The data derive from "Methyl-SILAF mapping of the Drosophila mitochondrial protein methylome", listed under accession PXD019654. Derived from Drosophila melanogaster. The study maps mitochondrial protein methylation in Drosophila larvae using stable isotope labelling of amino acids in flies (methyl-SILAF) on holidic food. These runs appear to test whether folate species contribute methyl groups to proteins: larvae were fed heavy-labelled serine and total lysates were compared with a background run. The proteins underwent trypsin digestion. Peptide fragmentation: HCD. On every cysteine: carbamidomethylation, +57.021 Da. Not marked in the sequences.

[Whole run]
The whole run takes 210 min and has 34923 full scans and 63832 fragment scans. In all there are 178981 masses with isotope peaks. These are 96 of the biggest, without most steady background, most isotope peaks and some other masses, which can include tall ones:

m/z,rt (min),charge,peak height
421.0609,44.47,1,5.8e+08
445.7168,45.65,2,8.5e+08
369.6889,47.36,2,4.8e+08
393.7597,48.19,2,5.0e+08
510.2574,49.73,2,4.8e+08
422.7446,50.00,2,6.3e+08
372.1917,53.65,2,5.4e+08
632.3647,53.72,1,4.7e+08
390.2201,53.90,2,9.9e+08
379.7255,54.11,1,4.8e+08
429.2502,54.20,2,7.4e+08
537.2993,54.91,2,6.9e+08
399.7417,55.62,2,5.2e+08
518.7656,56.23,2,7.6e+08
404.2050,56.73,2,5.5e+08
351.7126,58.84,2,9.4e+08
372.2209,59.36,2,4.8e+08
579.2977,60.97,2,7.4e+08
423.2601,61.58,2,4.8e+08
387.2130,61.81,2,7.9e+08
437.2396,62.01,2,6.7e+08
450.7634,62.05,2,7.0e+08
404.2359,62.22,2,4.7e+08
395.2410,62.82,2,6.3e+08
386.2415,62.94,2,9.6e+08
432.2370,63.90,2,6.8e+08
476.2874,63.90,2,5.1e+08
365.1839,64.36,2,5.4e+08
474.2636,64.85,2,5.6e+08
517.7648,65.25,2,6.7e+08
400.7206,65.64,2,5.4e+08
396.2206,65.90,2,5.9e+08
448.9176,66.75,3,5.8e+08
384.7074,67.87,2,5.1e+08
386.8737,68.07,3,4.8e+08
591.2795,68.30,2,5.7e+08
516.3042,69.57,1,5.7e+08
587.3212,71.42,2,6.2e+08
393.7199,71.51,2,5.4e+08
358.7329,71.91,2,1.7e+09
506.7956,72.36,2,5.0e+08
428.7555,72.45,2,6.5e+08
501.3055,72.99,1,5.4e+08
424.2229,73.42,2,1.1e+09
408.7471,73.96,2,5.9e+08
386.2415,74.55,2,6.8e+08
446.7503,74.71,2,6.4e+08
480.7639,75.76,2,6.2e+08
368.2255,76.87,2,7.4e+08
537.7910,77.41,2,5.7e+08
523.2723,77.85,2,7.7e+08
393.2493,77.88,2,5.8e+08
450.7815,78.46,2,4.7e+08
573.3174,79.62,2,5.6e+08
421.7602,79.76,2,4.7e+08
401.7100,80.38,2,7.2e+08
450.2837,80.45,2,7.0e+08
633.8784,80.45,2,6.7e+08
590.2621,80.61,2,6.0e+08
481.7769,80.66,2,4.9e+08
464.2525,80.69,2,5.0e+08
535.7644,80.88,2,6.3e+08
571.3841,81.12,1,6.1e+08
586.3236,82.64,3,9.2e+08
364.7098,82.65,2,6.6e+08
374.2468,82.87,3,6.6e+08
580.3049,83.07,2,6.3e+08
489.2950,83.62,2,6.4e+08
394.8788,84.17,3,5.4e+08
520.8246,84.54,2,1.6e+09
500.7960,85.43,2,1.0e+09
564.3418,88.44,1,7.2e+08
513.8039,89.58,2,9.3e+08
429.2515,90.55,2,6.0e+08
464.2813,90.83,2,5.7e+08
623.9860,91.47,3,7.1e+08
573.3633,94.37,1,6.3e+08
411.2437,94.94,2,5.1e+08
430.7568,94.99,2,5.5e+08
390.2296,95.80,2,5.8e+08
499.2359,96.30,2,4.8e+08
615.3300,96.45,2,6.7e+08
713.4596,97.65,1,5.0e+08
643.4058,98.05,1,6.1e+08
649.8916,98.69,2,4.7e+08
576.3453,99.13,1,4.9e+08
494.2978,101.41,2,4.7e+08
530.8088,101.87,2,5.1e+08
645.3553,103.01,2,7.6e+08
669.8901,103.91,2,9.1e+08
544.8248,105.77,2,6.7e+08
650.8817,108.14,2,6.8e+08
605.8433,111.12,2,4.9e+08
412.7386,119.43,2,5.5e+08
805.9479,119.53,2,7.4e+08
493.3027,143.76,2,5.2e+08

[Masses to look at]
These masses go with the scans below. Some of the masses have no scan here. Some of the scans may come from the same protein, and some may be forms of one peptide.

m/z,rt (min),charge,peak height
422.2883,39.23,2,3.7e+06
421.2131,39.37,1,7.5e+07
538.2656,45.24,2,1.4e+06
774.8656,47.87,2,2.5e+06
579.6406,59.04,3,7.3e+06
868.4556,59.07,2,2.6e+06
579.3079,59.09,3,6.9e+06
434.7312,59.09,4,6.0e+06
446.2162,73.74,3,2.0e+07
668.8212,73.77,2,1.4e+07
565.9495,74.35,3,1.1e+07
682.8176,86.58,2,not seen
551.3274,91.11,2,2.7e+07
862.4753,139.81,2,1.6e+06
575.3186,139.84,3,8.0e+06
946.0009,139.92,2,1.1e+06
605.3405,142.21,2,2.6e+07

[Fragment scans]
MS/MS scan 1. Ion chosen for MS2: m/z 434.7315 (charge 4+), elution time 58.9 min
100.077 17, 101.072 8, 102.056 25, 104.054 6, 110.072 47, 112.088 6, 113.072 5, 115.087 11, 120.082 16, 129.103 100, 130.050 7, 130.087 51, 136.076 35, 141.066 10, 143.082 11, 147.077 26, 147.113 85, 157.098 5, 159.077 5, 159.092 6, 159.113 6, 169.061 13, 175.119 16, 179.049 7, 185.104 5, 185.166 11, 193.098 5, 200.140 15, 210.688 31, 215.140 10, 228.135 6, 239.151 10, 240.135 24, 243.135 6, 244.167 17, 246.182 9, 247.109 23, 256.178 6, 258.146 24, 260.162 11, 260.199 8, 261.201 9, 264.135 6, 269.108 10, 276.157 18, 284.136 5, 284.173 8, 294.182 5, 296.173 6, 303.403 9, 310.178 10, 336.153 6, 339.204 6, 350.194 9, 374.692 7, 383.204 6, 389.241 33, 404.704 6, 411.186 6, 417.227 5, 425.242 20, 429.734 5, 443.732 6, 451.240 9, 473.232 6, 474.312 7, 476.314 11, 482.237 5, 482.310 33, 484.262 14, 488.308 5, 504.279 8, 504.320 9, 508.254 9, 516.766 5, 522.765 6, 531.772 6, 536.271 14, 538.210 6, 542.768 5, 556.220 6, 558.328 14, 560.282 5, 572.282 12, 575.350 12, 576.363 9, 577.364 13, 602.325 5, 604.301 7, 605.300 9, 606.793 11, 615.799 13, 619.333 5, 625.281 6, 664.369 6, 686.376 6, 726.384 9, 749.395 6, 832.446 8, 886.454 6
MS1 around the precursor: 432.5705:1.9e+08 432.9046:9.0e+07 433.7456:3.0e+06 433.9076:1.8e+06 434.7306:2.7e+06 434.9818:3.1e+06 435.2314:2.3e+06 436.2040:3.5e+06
Candidate: EGVVRPEHEQSVLEK
Probability: 99%
Labelled peaks: y1 = 147.113; y2 = 276.157; y3 = 389.241; y4 = 488.308; y7 = 832.446; y11+++ = 451.240; y12+++ = 484.262; y1-H2O = 129.103; y1-NH3 = 130.087; y6-NH3 = 686.376; b2-H2O = 169.061; b7-H2O = 749.395; b8-H2O = 886.454; b8-H2O++ = 443.732; b9-H2O++ = 508.254; b10-H2O++ = 572.282; b11-H2O++ = 615.799; a1 = 102.056; a2 = 159.077; a3 = 258.146; int(RPE) = 383.204; imm(Q) = 101.072; imm(H) = 110.072; imm(R-NH3) = 112.088

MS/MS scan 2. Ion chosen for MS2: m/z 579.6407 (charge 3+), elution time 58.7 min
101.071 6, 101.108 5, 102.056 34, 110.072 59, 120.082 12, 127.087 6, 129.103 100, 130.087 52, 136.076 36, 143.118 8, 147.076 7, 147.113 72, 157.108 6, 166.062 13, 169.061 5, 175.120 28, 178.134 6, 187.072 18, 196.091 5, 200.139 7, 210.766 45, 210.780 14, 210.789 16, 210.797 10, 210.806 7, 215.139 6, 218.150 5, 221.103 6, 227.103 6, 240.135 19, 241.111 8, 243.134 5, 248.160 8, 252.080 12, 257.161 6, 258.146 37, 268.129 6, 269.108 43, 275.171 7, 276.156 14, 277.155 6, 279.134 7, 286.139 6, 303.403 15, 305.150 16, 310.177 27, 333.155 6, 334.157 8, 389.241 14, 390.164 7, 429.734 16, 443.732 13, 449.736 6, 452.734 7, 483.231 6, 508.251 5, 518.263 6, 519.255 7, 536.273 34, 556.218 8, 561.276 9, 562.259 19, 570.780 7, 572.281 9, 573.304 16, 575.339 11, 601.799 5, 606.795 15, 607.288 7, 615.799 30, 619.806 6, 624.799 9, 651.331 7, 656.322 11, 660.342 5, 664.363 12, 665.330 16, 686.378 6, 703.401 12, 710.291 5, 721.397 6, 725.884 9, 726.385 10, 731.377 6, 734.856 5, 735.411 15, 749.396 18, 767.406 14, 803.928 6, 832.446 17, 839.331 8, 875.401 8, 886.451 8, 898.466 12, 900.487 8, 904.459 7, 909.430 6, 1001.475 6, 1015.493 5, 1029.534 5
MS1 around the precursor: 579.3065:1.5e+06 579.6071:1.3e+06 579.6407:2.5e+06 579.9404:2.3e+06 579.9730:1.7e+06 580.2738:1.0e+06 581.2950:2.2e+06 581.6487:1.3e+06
Candidate: EGVVRPEHEQSVLEK picked at isotope +1
Probability: 99%
Labelled peaks: y1 = 147.113; y2 = 276.156; y3 = 389.241; y5 = 575.339; y6 = 703.401; y7 = 832.446; y12++ = 725.884; y14++ = 803.928; b2 = 187.072; b3 = 286.139; b7 = 767.406; b8 = 904.459; b8++ = 452.734; b11++ = 624.799; y1-H2O = 129.103; y1-NH3 = 130.087; y6-NH3 = 686.378; b2-H2O = 169.061; b3-H2O = 268.129; b7-H2O = 749.396; b8-H2O = 886.451; b8-H2O++ = 443.732; b9-H2O = 1015.493; b9-H2O++ = 508.251; b10-H2O++ = 572.281; b11-H2O++ = 615.799; b12-H2O++ = 665.330; a1 = 102.056; a3 = 258.146; p-H2O+++ = 573.304; imm(Q) = 101.071; imm(K) = 101.108; imm(H) = 110.072; y12++ isotope = 726.385

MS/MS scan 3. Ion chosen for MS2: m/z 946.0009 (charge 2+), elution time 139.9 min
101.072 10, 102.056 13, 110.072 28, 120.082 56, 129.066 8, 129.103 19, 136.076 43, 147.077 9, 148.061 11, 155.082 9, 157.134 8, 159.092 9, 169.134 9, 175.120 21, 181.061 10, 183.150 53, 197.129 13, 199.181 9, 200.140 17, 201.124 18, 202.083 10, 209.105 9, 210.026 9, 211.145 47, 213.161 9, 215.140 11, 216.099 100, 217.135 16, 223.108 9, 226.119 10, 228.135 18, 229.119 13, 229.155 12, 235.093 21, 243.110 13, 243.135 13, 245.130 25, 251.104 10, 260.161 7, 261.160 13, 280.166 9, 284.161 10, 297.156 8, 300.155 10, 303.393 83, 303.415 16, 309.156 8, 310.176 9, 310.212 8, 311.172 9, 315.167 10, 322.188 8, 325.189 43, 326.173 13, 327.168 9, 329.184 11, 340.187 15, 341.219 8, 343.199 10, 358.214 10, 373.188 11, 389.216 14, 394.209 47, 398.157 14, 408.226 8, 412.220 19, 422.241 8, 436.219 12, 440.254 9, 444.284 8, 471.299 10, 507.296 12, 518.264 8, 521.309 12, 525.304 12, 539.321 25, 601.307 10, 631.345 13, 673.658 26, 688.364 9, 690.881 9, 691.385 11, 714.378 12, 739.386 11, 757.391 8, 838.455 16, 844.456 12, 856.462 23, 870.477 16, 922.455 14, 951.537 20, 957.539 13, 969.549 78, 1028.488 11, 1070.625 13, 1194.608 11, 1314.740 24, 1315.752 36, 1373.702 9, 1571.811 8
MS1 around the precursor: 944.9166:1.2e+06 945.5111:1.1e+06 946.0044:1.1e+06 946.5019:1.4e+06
Candidate: VPAGTIVSMIPINSLYSE
Probability: 90%
Labelled peaks: y1 = 148.061; y2 = 235.093; y3 = 398.157; y8 = 922.455; b2 = 197.129; b4 = 325.189; b6 = 539.321; b9 = 856.462; b10 = 969.549; b5-H2O = 408.226; b6-H2O = 521.309; b9-H2O = 838.455; b10-H2O = 951.537; a2 = 169.134; int(PAG) = 226.119; int(INS-H2O) = 297.156; int(INS) = 315.167; int(PAGT) = 327.168; int(AGTI) = 343.199; int(PINS) = 412.220; int(PAGTI) = 440.254; int(PINSL) = 525.304; int(PINSLY) = 688.364; imm(E) = 102.056; imm(Y) = 136.076

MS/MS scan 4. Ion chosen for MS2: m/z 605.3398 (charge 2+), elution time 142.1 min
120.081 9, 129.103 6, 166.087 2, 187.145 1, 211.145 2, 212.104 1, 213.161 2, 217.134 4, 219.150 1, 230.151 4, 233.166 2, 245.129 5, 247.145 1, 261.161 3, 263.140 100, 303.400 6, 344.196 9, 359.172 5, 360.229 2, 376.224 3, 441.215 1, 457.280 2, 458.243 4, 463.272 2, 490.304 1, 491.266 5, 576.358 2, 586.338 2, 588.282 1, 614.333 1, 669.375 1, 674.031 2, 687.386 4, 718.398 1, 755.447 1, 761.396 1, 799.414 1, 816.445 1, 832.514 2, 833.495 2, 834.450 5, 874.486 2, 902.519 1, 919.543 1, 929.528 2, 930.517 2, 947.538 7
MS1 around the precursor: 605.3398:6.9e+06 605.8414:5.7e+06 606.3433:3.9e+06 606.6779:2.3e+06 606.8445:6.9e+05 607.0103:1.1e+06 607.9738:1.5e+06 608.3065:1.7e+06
Candidate: TKNPFVFLPF
Probability: 99%
Labelled peaks: y1 = 166.087; y2 = 263.140; y3 = 376.224; b2 = 230.151; b3 = 344.196; b6 = 687.386; b7 = 834.450; b8 = 947.538; y2-H2O = 245.129; b6-H2O = 669.375; b7-H2O = 816.445; b8-H2O = 929.528; b8-NH3 = 930.517; a8 = 919.543; int(LP) = 211.145; int(NP) = 212.104; int(FV-CO) = 219.150; int(FL-CO) = 233.166; int(FV) = 247.145; int(FL) = 261.161; int(NPF) = 359.172; int(VFL) = 360.229; int(VFLP) = 457.280; int(NPFV) = 458.243; int(PFVF) = 491.266; imm(F) = 120.081

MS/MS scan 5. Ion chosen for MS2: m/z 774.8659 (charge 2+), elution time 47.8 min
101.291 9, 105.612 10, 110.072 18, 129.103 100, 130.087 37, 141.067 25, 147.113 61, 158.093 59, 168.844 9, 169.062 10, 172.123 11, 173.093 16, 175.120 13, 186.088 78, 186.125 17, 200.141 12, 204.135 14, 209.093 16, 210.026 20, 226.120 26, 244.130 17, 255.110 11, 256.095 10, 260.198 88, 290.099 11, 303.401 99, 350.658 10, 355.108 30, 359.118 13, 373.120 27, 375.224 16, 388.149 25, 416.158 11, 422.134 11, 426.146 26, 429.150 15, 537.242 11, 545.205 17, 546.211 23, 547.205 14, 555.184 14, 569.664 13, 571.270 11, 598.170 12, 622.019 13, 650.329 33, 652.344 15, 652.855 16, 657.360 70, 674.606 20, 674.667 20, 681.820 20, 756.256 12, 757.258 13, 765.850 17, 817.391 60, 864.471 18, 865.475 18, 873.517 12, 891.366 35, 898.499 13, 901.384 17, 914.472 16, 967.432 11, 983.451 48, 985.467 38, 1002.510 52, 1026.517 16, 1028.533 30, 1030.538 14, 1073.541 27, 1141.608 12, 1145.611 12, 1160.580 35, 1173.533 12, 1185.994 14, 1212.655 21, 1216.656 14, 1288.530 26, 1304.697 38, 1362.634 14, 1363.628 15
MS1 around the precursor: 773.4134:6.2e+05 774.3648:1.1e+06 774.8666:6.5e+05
Candidate: NASDSAGKCPANDLK picked at isotope +1
Probability: 99%
Labelled peaks: y1 = 147.113; y2 = 260.198; y3 = 375.224; y6 = 657.360; y7 = 817.391; y9 = 1002.510; y10 = 1073.541; y11 = 1160.580; y13 = 1362.634; y13++ = 681.820; b2 = 186.088; b4 = 388.149; b9 = 891.366; b13 = 1288.530; y1-H2O = 129.103; y1-NH3 = 130.087; b2-NH3 = 169.062; b3-H2O = 255.110; b3-NH3 = 256.095; a2 = 158.093; p-NH3++ = 765.850; int(GK) = 186.125; int(SDS) = 290.099; y13 isotope = 1363.628

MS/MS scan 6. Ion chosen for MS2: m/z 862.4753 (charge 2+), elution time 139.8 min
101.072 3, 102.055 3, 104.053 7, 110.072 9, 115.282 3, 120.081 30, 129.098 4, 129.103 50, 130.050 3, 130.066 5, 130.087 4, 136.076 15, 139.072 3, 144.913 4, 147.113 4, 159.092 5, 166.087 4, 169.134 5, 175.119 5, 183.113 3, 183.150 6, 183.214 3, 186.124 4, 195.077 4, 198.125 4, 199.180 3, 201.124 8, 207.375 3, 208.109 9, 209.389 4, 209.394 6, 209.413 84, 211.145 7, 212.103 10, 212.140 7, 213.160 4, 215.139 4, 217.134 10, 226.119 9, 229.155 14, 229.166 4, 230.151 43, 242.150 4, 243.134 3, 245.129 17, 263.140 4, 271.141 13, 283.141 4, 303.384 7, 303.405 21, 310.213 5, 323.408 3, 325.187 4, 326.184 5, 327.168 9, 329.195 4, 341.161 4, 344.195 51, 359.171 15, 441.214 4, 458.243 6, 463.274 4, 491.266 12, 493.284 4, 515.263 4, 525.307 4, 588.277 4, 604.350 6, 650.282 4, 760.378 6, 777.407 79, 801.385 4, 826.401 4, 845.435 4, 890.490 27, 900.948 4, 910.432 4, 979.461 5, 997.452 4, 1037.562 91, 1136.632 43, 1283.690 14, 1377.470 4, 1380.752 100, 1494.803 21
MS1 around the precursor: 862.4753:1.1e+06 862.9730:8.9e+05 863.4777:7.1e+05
Compared with scan 4, the neutral mass is about 514.27 Da heavier. Shared peaks include that scan's b2 and b3. Shifted by that mass: scan 4's y2 to 777.407 (y7 here), y3 to 890.490 (y8 here).
Candidate: TKNPFVFLPFGFGPR
Probability: 99%
Labelled peaks: y1 = 175.119; y3 = 329.195; y7 = 777.407; y8 = 890.490; y9 = 1037.562; y10 = 1136.632; y11 = 1283.690; y12 = 1380.752; y13 = 1494.803; b2 = 230.151; b3 = 344.195; y7-NH3 = 760.378; b2-H2O = 212.140; b3-H2O = 326.184; b3-NH3 = 327.168; int(LP-CO) = 183.150; int(LP) = 211.145; int(NP) = 212.103; int(PF-CO) = 217.134; int(PF) = 245.129; int(NPF) = 359.171; int(NPFV) = 458.243; int(PFVF) = 491.266; int(PFVFL) = 604.350; imm(F) = 120.081

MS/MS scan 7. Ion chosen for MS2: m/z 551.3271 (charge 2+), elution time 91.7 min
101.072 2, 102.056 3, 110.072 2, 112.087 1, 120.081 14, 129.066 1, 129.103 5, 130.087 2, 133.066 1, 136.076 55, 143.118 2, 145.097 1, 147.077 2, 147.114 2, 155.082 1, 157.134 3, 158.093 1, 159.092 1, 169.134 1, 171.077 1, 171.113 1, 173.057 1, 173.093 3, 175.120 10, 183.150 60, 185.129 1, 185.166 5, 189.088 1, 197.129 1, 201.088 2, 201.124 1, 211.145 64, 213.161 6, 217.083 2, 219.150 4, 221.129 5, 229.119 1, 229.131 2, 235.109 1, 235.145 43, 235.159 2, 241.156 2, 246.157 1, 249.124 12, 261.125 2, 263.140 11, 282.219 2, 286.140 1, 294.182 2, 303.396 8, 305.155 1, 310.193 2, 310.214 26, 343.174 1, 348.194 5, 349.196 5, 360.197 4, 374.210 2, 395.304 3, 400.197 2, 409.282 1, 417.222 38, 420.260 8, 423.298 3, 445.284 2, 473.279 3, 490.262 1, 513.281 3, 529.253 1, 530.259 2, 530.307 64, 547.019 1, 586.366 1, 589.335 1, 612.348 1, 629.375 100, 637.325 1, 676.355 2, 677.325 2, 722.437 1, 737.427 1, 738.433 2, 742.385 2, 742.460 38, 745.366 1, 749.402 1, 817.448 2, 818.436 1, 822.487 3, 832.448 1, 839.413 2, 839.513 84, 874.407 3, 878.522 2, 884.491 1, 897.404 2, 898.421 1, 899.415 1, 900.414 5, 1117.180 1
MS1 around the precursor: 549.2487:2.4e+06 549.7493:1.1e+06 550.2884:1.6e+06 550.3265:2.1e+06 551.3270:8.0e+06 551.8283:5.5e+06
Candidate: VYPLVIGNAR
Probability: 99%
Labelled peaks: y1 = 175.120; y2 = 246.157; y4 = 417.222; y5 = 530.307; y6 = 629.375; y8 = 839.513; y8++ = 420.260; b2 = 263.140; b3 = 360.197; b4 = 473.279; b7 = 742.460; y1-NH3 = 158.093; y2-NH3 = 229.131; y3-NH3 = 343.174; y4-NH3 = 400.197; y5-NH3 = 513.281; y6-NH3 = 612.348; y8-NH3 = 822.487; a2 = 235.145; a4 = 445.284; int(IG-CO) = 143.118; int(IG) = 171.113; int(PL-CO) = 183.150; int(LV-CO) = 185.166; int(PL) = 211.145; int(LV) = 213.161; int(YP) = 261.125; int(PLV) = 310.214; int(YPL) = 374.210; int(PLVI) = 423.298; imm(R-NH3) = 112.087; imm(Y) = 136.076

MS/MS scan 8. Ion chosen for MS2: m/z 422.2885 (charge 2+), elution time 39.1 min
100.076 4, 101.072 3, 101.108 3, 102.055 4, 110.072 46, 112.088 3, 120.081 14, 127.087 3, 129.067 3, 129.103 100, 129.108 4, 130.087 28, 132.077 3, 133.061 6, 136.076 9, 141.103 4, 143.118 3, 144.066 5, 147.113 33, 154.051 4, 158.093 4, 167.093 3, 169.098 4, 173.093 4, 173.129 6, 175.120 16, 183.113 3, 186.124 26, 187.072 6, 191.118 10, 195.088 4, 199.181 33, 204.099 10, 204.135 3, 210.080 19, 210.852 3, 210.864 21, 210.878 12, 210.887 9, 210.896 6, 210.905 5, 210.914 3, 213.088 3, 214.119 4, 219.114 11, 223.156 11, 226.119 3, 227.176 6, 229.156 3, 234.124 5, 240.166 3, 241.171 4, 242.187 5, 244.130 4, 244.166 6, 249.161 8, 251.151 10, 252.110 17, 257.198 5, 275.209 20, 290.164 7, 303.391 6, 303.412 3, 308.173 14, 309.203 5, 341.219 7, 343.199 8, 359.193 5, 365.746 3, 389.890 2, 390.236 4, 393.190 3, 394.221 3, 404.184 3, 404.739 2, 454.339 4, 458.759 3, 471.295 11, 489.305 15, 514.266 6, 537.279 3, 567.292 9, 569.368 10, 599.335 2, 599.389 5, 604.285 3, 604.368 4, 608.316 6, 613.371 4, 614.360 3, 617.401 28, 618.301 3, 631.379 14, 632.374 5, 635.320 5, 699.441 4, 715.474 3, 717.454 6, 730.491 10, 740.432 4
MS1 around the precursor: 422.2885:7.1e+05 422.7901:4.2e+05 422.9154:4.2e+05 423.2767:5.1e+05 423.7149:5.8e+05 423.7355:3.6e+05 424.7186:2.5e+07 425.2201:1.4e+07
Candidate: LLKVDKK
Probability: 99%
Labelled peaks: y1 = 147.113; y2 = 275.209; y3 = 390.236; y4 = 489.305; y5 = 617.401; y5++ = 309.203; y6 = 730.491; y6++ = 365.746; b2 = 227.176; b4 = 454.339; b5 = 569.368; y1-H2O = 129.103; y1-NH3 = 130.087; y2-H2O = 257.198; y4-H2O = 471.295; y5-H2O = 599.389; a2 = 199.181; int(KVD) = 343.199; imm(K) = 101.108

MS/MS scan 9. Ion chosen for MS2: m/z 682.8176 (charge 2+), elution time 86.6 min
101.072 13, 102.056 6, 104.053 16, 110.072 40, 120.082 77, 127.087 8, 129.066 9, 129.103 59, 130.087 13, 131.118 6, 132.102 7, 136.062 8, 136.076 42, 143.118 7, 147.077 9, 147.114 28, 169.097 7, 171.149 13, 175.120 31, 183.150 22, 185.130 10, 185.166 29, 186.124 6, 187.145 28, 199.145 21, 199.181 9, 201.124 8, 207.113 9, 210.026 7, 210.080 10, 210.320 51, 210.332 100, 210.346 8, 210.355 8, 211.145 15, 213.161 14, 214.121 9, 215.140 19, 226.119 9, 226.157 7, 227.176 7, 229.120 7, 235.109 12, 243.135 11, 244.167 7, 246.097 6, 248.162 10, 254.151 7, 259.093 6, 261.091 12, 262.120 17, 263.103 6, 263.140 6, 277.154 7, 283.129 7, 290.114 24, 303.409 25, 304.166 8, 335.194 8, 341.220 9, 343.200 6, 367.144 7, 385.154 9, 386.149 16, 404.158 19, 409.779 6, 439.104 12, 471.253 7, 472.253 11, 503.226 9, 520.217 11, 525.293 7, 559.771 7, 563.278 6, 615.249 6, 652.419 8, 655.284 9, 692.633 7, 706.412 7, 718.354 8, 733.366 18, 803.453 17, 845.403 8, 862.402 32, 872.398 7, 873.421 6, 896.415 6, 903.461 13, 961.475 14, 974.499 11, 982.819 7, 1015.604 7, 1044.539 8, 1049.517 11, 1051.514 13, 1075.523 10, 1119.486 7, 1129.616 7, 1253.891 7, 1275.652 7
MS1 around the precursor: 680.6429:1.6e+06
Candidate: [Formyl]-NFNVEFNHSTK
Probability: 85%
Labelled peaks: y1 = 147.114; y2 = 248.162; y3 = 335.194; y4 = 472.253; y6 = 733.366; y7 = 862.402; y8 = 961.475; y9 = 1075.523; b2 = 290.114; b3 = 404.158; b4 = 503.226; y1-H2O = 129.103; y1-NH3 = 130.087; b3-H2O = 386.149; b5-NH3 = 615.249; a2 = 262.120; imm(E) = 102.056; imm(H) = 110.072; imm(F) = 120.082

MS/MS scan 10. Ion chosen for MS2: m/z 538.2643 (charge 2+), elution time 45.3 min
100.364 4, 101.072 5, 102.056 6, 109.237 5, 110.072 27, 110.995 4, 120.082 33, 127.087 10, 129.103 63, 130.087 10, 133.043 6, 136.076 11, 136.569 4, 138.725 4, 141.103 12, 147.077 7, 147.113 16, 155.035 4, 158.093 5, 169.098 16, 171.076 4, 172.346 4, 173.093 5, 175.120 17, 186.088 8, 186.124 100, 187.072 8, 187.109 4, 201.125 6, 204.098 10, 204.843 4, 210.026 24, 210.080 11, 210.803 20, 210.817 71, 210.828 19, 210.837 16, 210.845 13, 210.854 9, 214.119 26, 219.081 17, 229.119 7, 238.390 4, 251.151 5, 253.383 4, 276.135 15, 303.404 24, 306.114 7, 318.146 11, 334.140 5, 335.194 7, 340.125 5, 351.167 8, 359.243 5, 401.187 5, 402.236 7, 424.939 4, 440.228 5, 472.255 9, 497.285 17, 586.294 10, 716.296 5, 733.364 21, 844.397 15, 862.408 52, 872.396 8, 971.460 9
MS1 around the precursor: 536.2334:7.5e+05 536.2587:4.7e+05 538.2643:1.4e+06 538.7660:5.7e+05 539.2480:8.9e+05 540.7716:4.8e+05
Compared with scan 9, the neutral mass is about 289.11 Da lighter. Shared peaks include scan 9's y1, y3, y4, y6 and y7. Moved by the same mass: that scan's b4 to 214.119 (b2 here).
Candidate: NVEFNHSTK
Probability: 99%
Labelled peaks: y1 = 147.113; y3 = 335.194; y4 = 472.255; y5 = 586.294; y6 = 733.364; y7 = 862.408; b2 = 214.119; y1-H2O = 129.103; y1-NH3 = 130.087; y7-H2O = 844.397; a2 = 186.124; imm(E) = 102.056; imm(H) = 110.072; imm(F) = 120.082

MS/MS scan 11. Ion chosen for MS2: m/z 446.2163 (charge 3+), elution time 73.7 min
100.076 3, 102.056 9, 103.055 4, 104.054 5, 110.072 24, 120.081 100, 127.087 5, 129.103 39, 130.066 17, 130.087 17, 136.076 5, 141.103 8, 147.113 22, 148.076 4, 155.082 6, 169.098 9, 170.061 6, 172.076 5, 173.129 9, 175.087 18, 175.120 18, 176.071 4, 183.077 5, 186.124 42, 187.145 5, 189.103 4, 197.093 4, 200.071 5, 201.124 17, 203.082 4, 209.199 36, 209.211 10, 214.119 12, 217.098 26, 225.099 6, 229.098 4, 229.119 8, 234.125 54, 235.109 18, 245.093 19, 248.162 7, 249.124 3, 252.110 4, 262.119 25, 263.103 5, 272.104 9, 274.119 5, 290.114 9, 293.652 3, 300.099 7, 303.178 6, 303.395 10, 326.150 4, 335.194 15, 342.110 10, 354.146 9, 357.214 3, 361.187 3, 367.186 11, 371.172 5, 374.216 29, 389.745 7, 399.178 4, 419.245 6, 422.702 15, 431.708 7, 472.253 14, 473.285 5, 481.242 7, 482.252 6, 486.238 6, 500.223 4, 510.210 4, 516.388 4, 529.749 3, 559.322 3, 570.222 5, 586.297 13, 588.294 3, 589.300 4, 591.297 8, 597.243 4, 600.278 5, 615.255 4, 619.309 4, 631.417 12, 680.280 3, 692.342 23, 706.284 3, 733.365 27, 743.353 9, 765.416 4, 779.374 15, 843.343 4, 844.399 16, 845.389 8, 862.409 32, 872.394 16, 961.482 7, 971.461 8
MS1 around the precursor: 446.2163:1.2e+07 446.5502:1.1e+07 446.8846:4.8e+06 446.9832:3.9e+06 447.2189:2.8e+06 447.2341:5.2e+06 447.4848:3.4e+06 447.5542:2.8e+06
Against scan 9, the neutral mass is about 27.99 Da lighter. The peaks in common include that scan's y1, y2, y3, y4, y6, y7 and y8. Shifted by that mass: scan 9's b2 to 262.119.
Candidate: NFNVEFNHSTK
Probability: 99%
Labelled peaks: y1 = 147.113; y2 = 248.162; y3 = 335.194; y4 = 472.253; y5 = 586.297; y5++ = 293.652; y6 = 733.365; y6++ = 367.186; y7 = 862.409; y7++ = 431.708; y8 = 961.482; y8++ = 481.242; b2 = 262.119; y1-H2O = 129.103; y1-NH3 = 130.087; y7-H2O = 844.399; y7-NH3 = 845.389; y7-H2O++ = 422.702; y9-NH3++ = 529.749; b2-NH3 = 245.093; a2 = 234.125; int(HST) = 326.150; int(FNV) = 361.187; int(FNH) = 399.178; imm(E) = 102.056; imm(H) = 110.072; imm(F) = 120.081

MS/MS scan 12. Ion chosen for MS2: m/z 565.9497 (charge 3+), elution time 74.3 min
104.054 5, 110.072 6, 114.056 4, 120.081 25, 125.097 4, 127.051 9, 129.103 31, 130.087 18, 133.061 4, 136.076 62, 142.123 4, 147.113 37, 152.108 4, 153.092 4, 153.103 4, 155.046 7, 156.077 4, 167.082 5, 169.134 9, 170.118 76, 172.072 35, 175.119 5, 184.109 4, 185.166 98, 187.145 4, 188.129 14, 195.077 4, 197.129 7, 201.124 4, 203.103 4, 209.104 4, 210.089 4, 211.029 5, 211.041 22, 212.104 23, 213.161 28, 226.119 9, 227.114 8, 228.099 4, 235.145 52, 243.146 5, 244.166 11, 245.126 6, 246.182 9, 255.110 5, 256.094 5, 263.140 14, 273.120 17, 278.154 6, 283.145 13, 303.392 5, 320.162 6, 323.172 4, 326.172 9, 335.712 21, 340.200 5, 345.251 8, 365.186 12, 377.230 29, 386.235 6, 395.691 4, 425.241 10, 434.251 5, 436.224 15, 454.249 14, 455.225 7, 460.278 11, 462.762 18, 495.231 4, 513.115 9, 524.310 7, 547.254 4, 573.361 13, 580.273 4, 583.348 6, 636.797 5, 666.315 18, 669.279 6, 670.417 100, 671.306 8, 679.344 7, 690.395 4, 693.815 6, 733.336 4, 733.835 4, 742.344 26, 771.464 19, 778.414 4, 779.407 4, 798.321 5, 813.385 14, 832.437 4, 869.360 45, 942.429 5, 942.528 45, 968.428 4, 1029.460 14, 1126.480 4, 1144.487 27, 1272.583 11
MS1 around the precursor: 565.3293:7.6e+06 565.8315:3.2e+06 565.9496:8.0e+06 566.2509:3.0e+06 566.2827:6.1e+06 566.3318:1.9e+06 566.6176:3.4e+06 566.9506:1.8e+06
Candidate: VLPNKDSEFTEASMK
Probability: 99%
Labelled peaks: y1 = 147.113; y2 = 278.154; y3 = 365.186; y4 = 436.224; y6 = 666.315; y7 = 813.385; y8 = 942.429; y9 = 1029.460; y10 = 1144.487; y11 = 1272.583; y11++ = 636.797; y12++ = 693.815; y13++ = 742.344; y13+++ = 495.231; b2 = 213.161; y1-H2O = 129.103; y1-NH3 = 130.087; y5-H2O = 547.254; y10-H2O = 1126.480; y13-H2O++ = 733.336; y13-NH3++ = 733.835; a2 = 185.166; int(PNK) = 340.200; int(PNKD) = 455.225; int(PNKDSE) = 671.306; imm(M) = 104.054; imm(F) = 120.081

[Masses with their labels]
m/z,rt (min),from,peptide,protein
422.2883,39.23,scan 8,LLKVDKK,Cyp12a5
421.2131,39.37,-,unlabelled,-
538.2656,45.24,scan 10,NVEFNHSTK,Cyp12a5
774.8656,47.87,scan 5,NASDSAGKCPANDLK picked at isotope +1,Cyp12a5
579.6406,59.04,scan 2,EGVVRPEHEQSVLEK picked at isotope +1,Cyp12a5
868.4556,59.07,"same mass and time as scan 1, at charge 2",EGVVRPEHEQSVLEK,Cyp12a5
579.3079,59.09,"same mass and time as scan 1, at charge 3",EGVVRPEHEQSVLEK,Cyp12a5
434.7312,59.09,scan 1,EGVVRPEHEQSVLEK,Cyp12a5
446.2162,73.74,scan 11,NFNVEFNHSTK,Cyp12a5
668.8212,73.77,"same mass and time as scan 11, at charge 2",NFNVEFNHSTK,Cyp12a5
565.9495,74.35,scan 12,VLPNKDSEFTEASMK,Cyp12a5
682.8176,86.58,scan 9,[Formyl]-NFNVEFNHSTK,Cyp12a5
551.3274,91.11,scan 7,VYPLVIGNAR,Cyp12a5
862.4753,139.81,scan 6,TKNPFVFLPFGFGPR,Cyp12a5
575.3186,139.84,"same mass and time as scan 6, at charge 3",TKNPFVFLPFGFGPR,Cyp12a5
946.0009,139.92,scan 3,VPAGTIVSMIPINSLYSE,Cyp12a5
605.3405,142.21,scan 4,TKNPFVFLPF,Cyp12a5

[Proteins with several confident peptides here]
- Scans 1, 2, 3, 4, 5, 6, 7, 8, 9, 10, 11 and 12: 10 peptides of Probable cytochrome P450 12a5, mitochondrial (Cyp12a5, Q9VE01). These scans cover residues 300-321, 366-380, 395-404, 417-434, 451-480 and 502-512 of its 536 residues.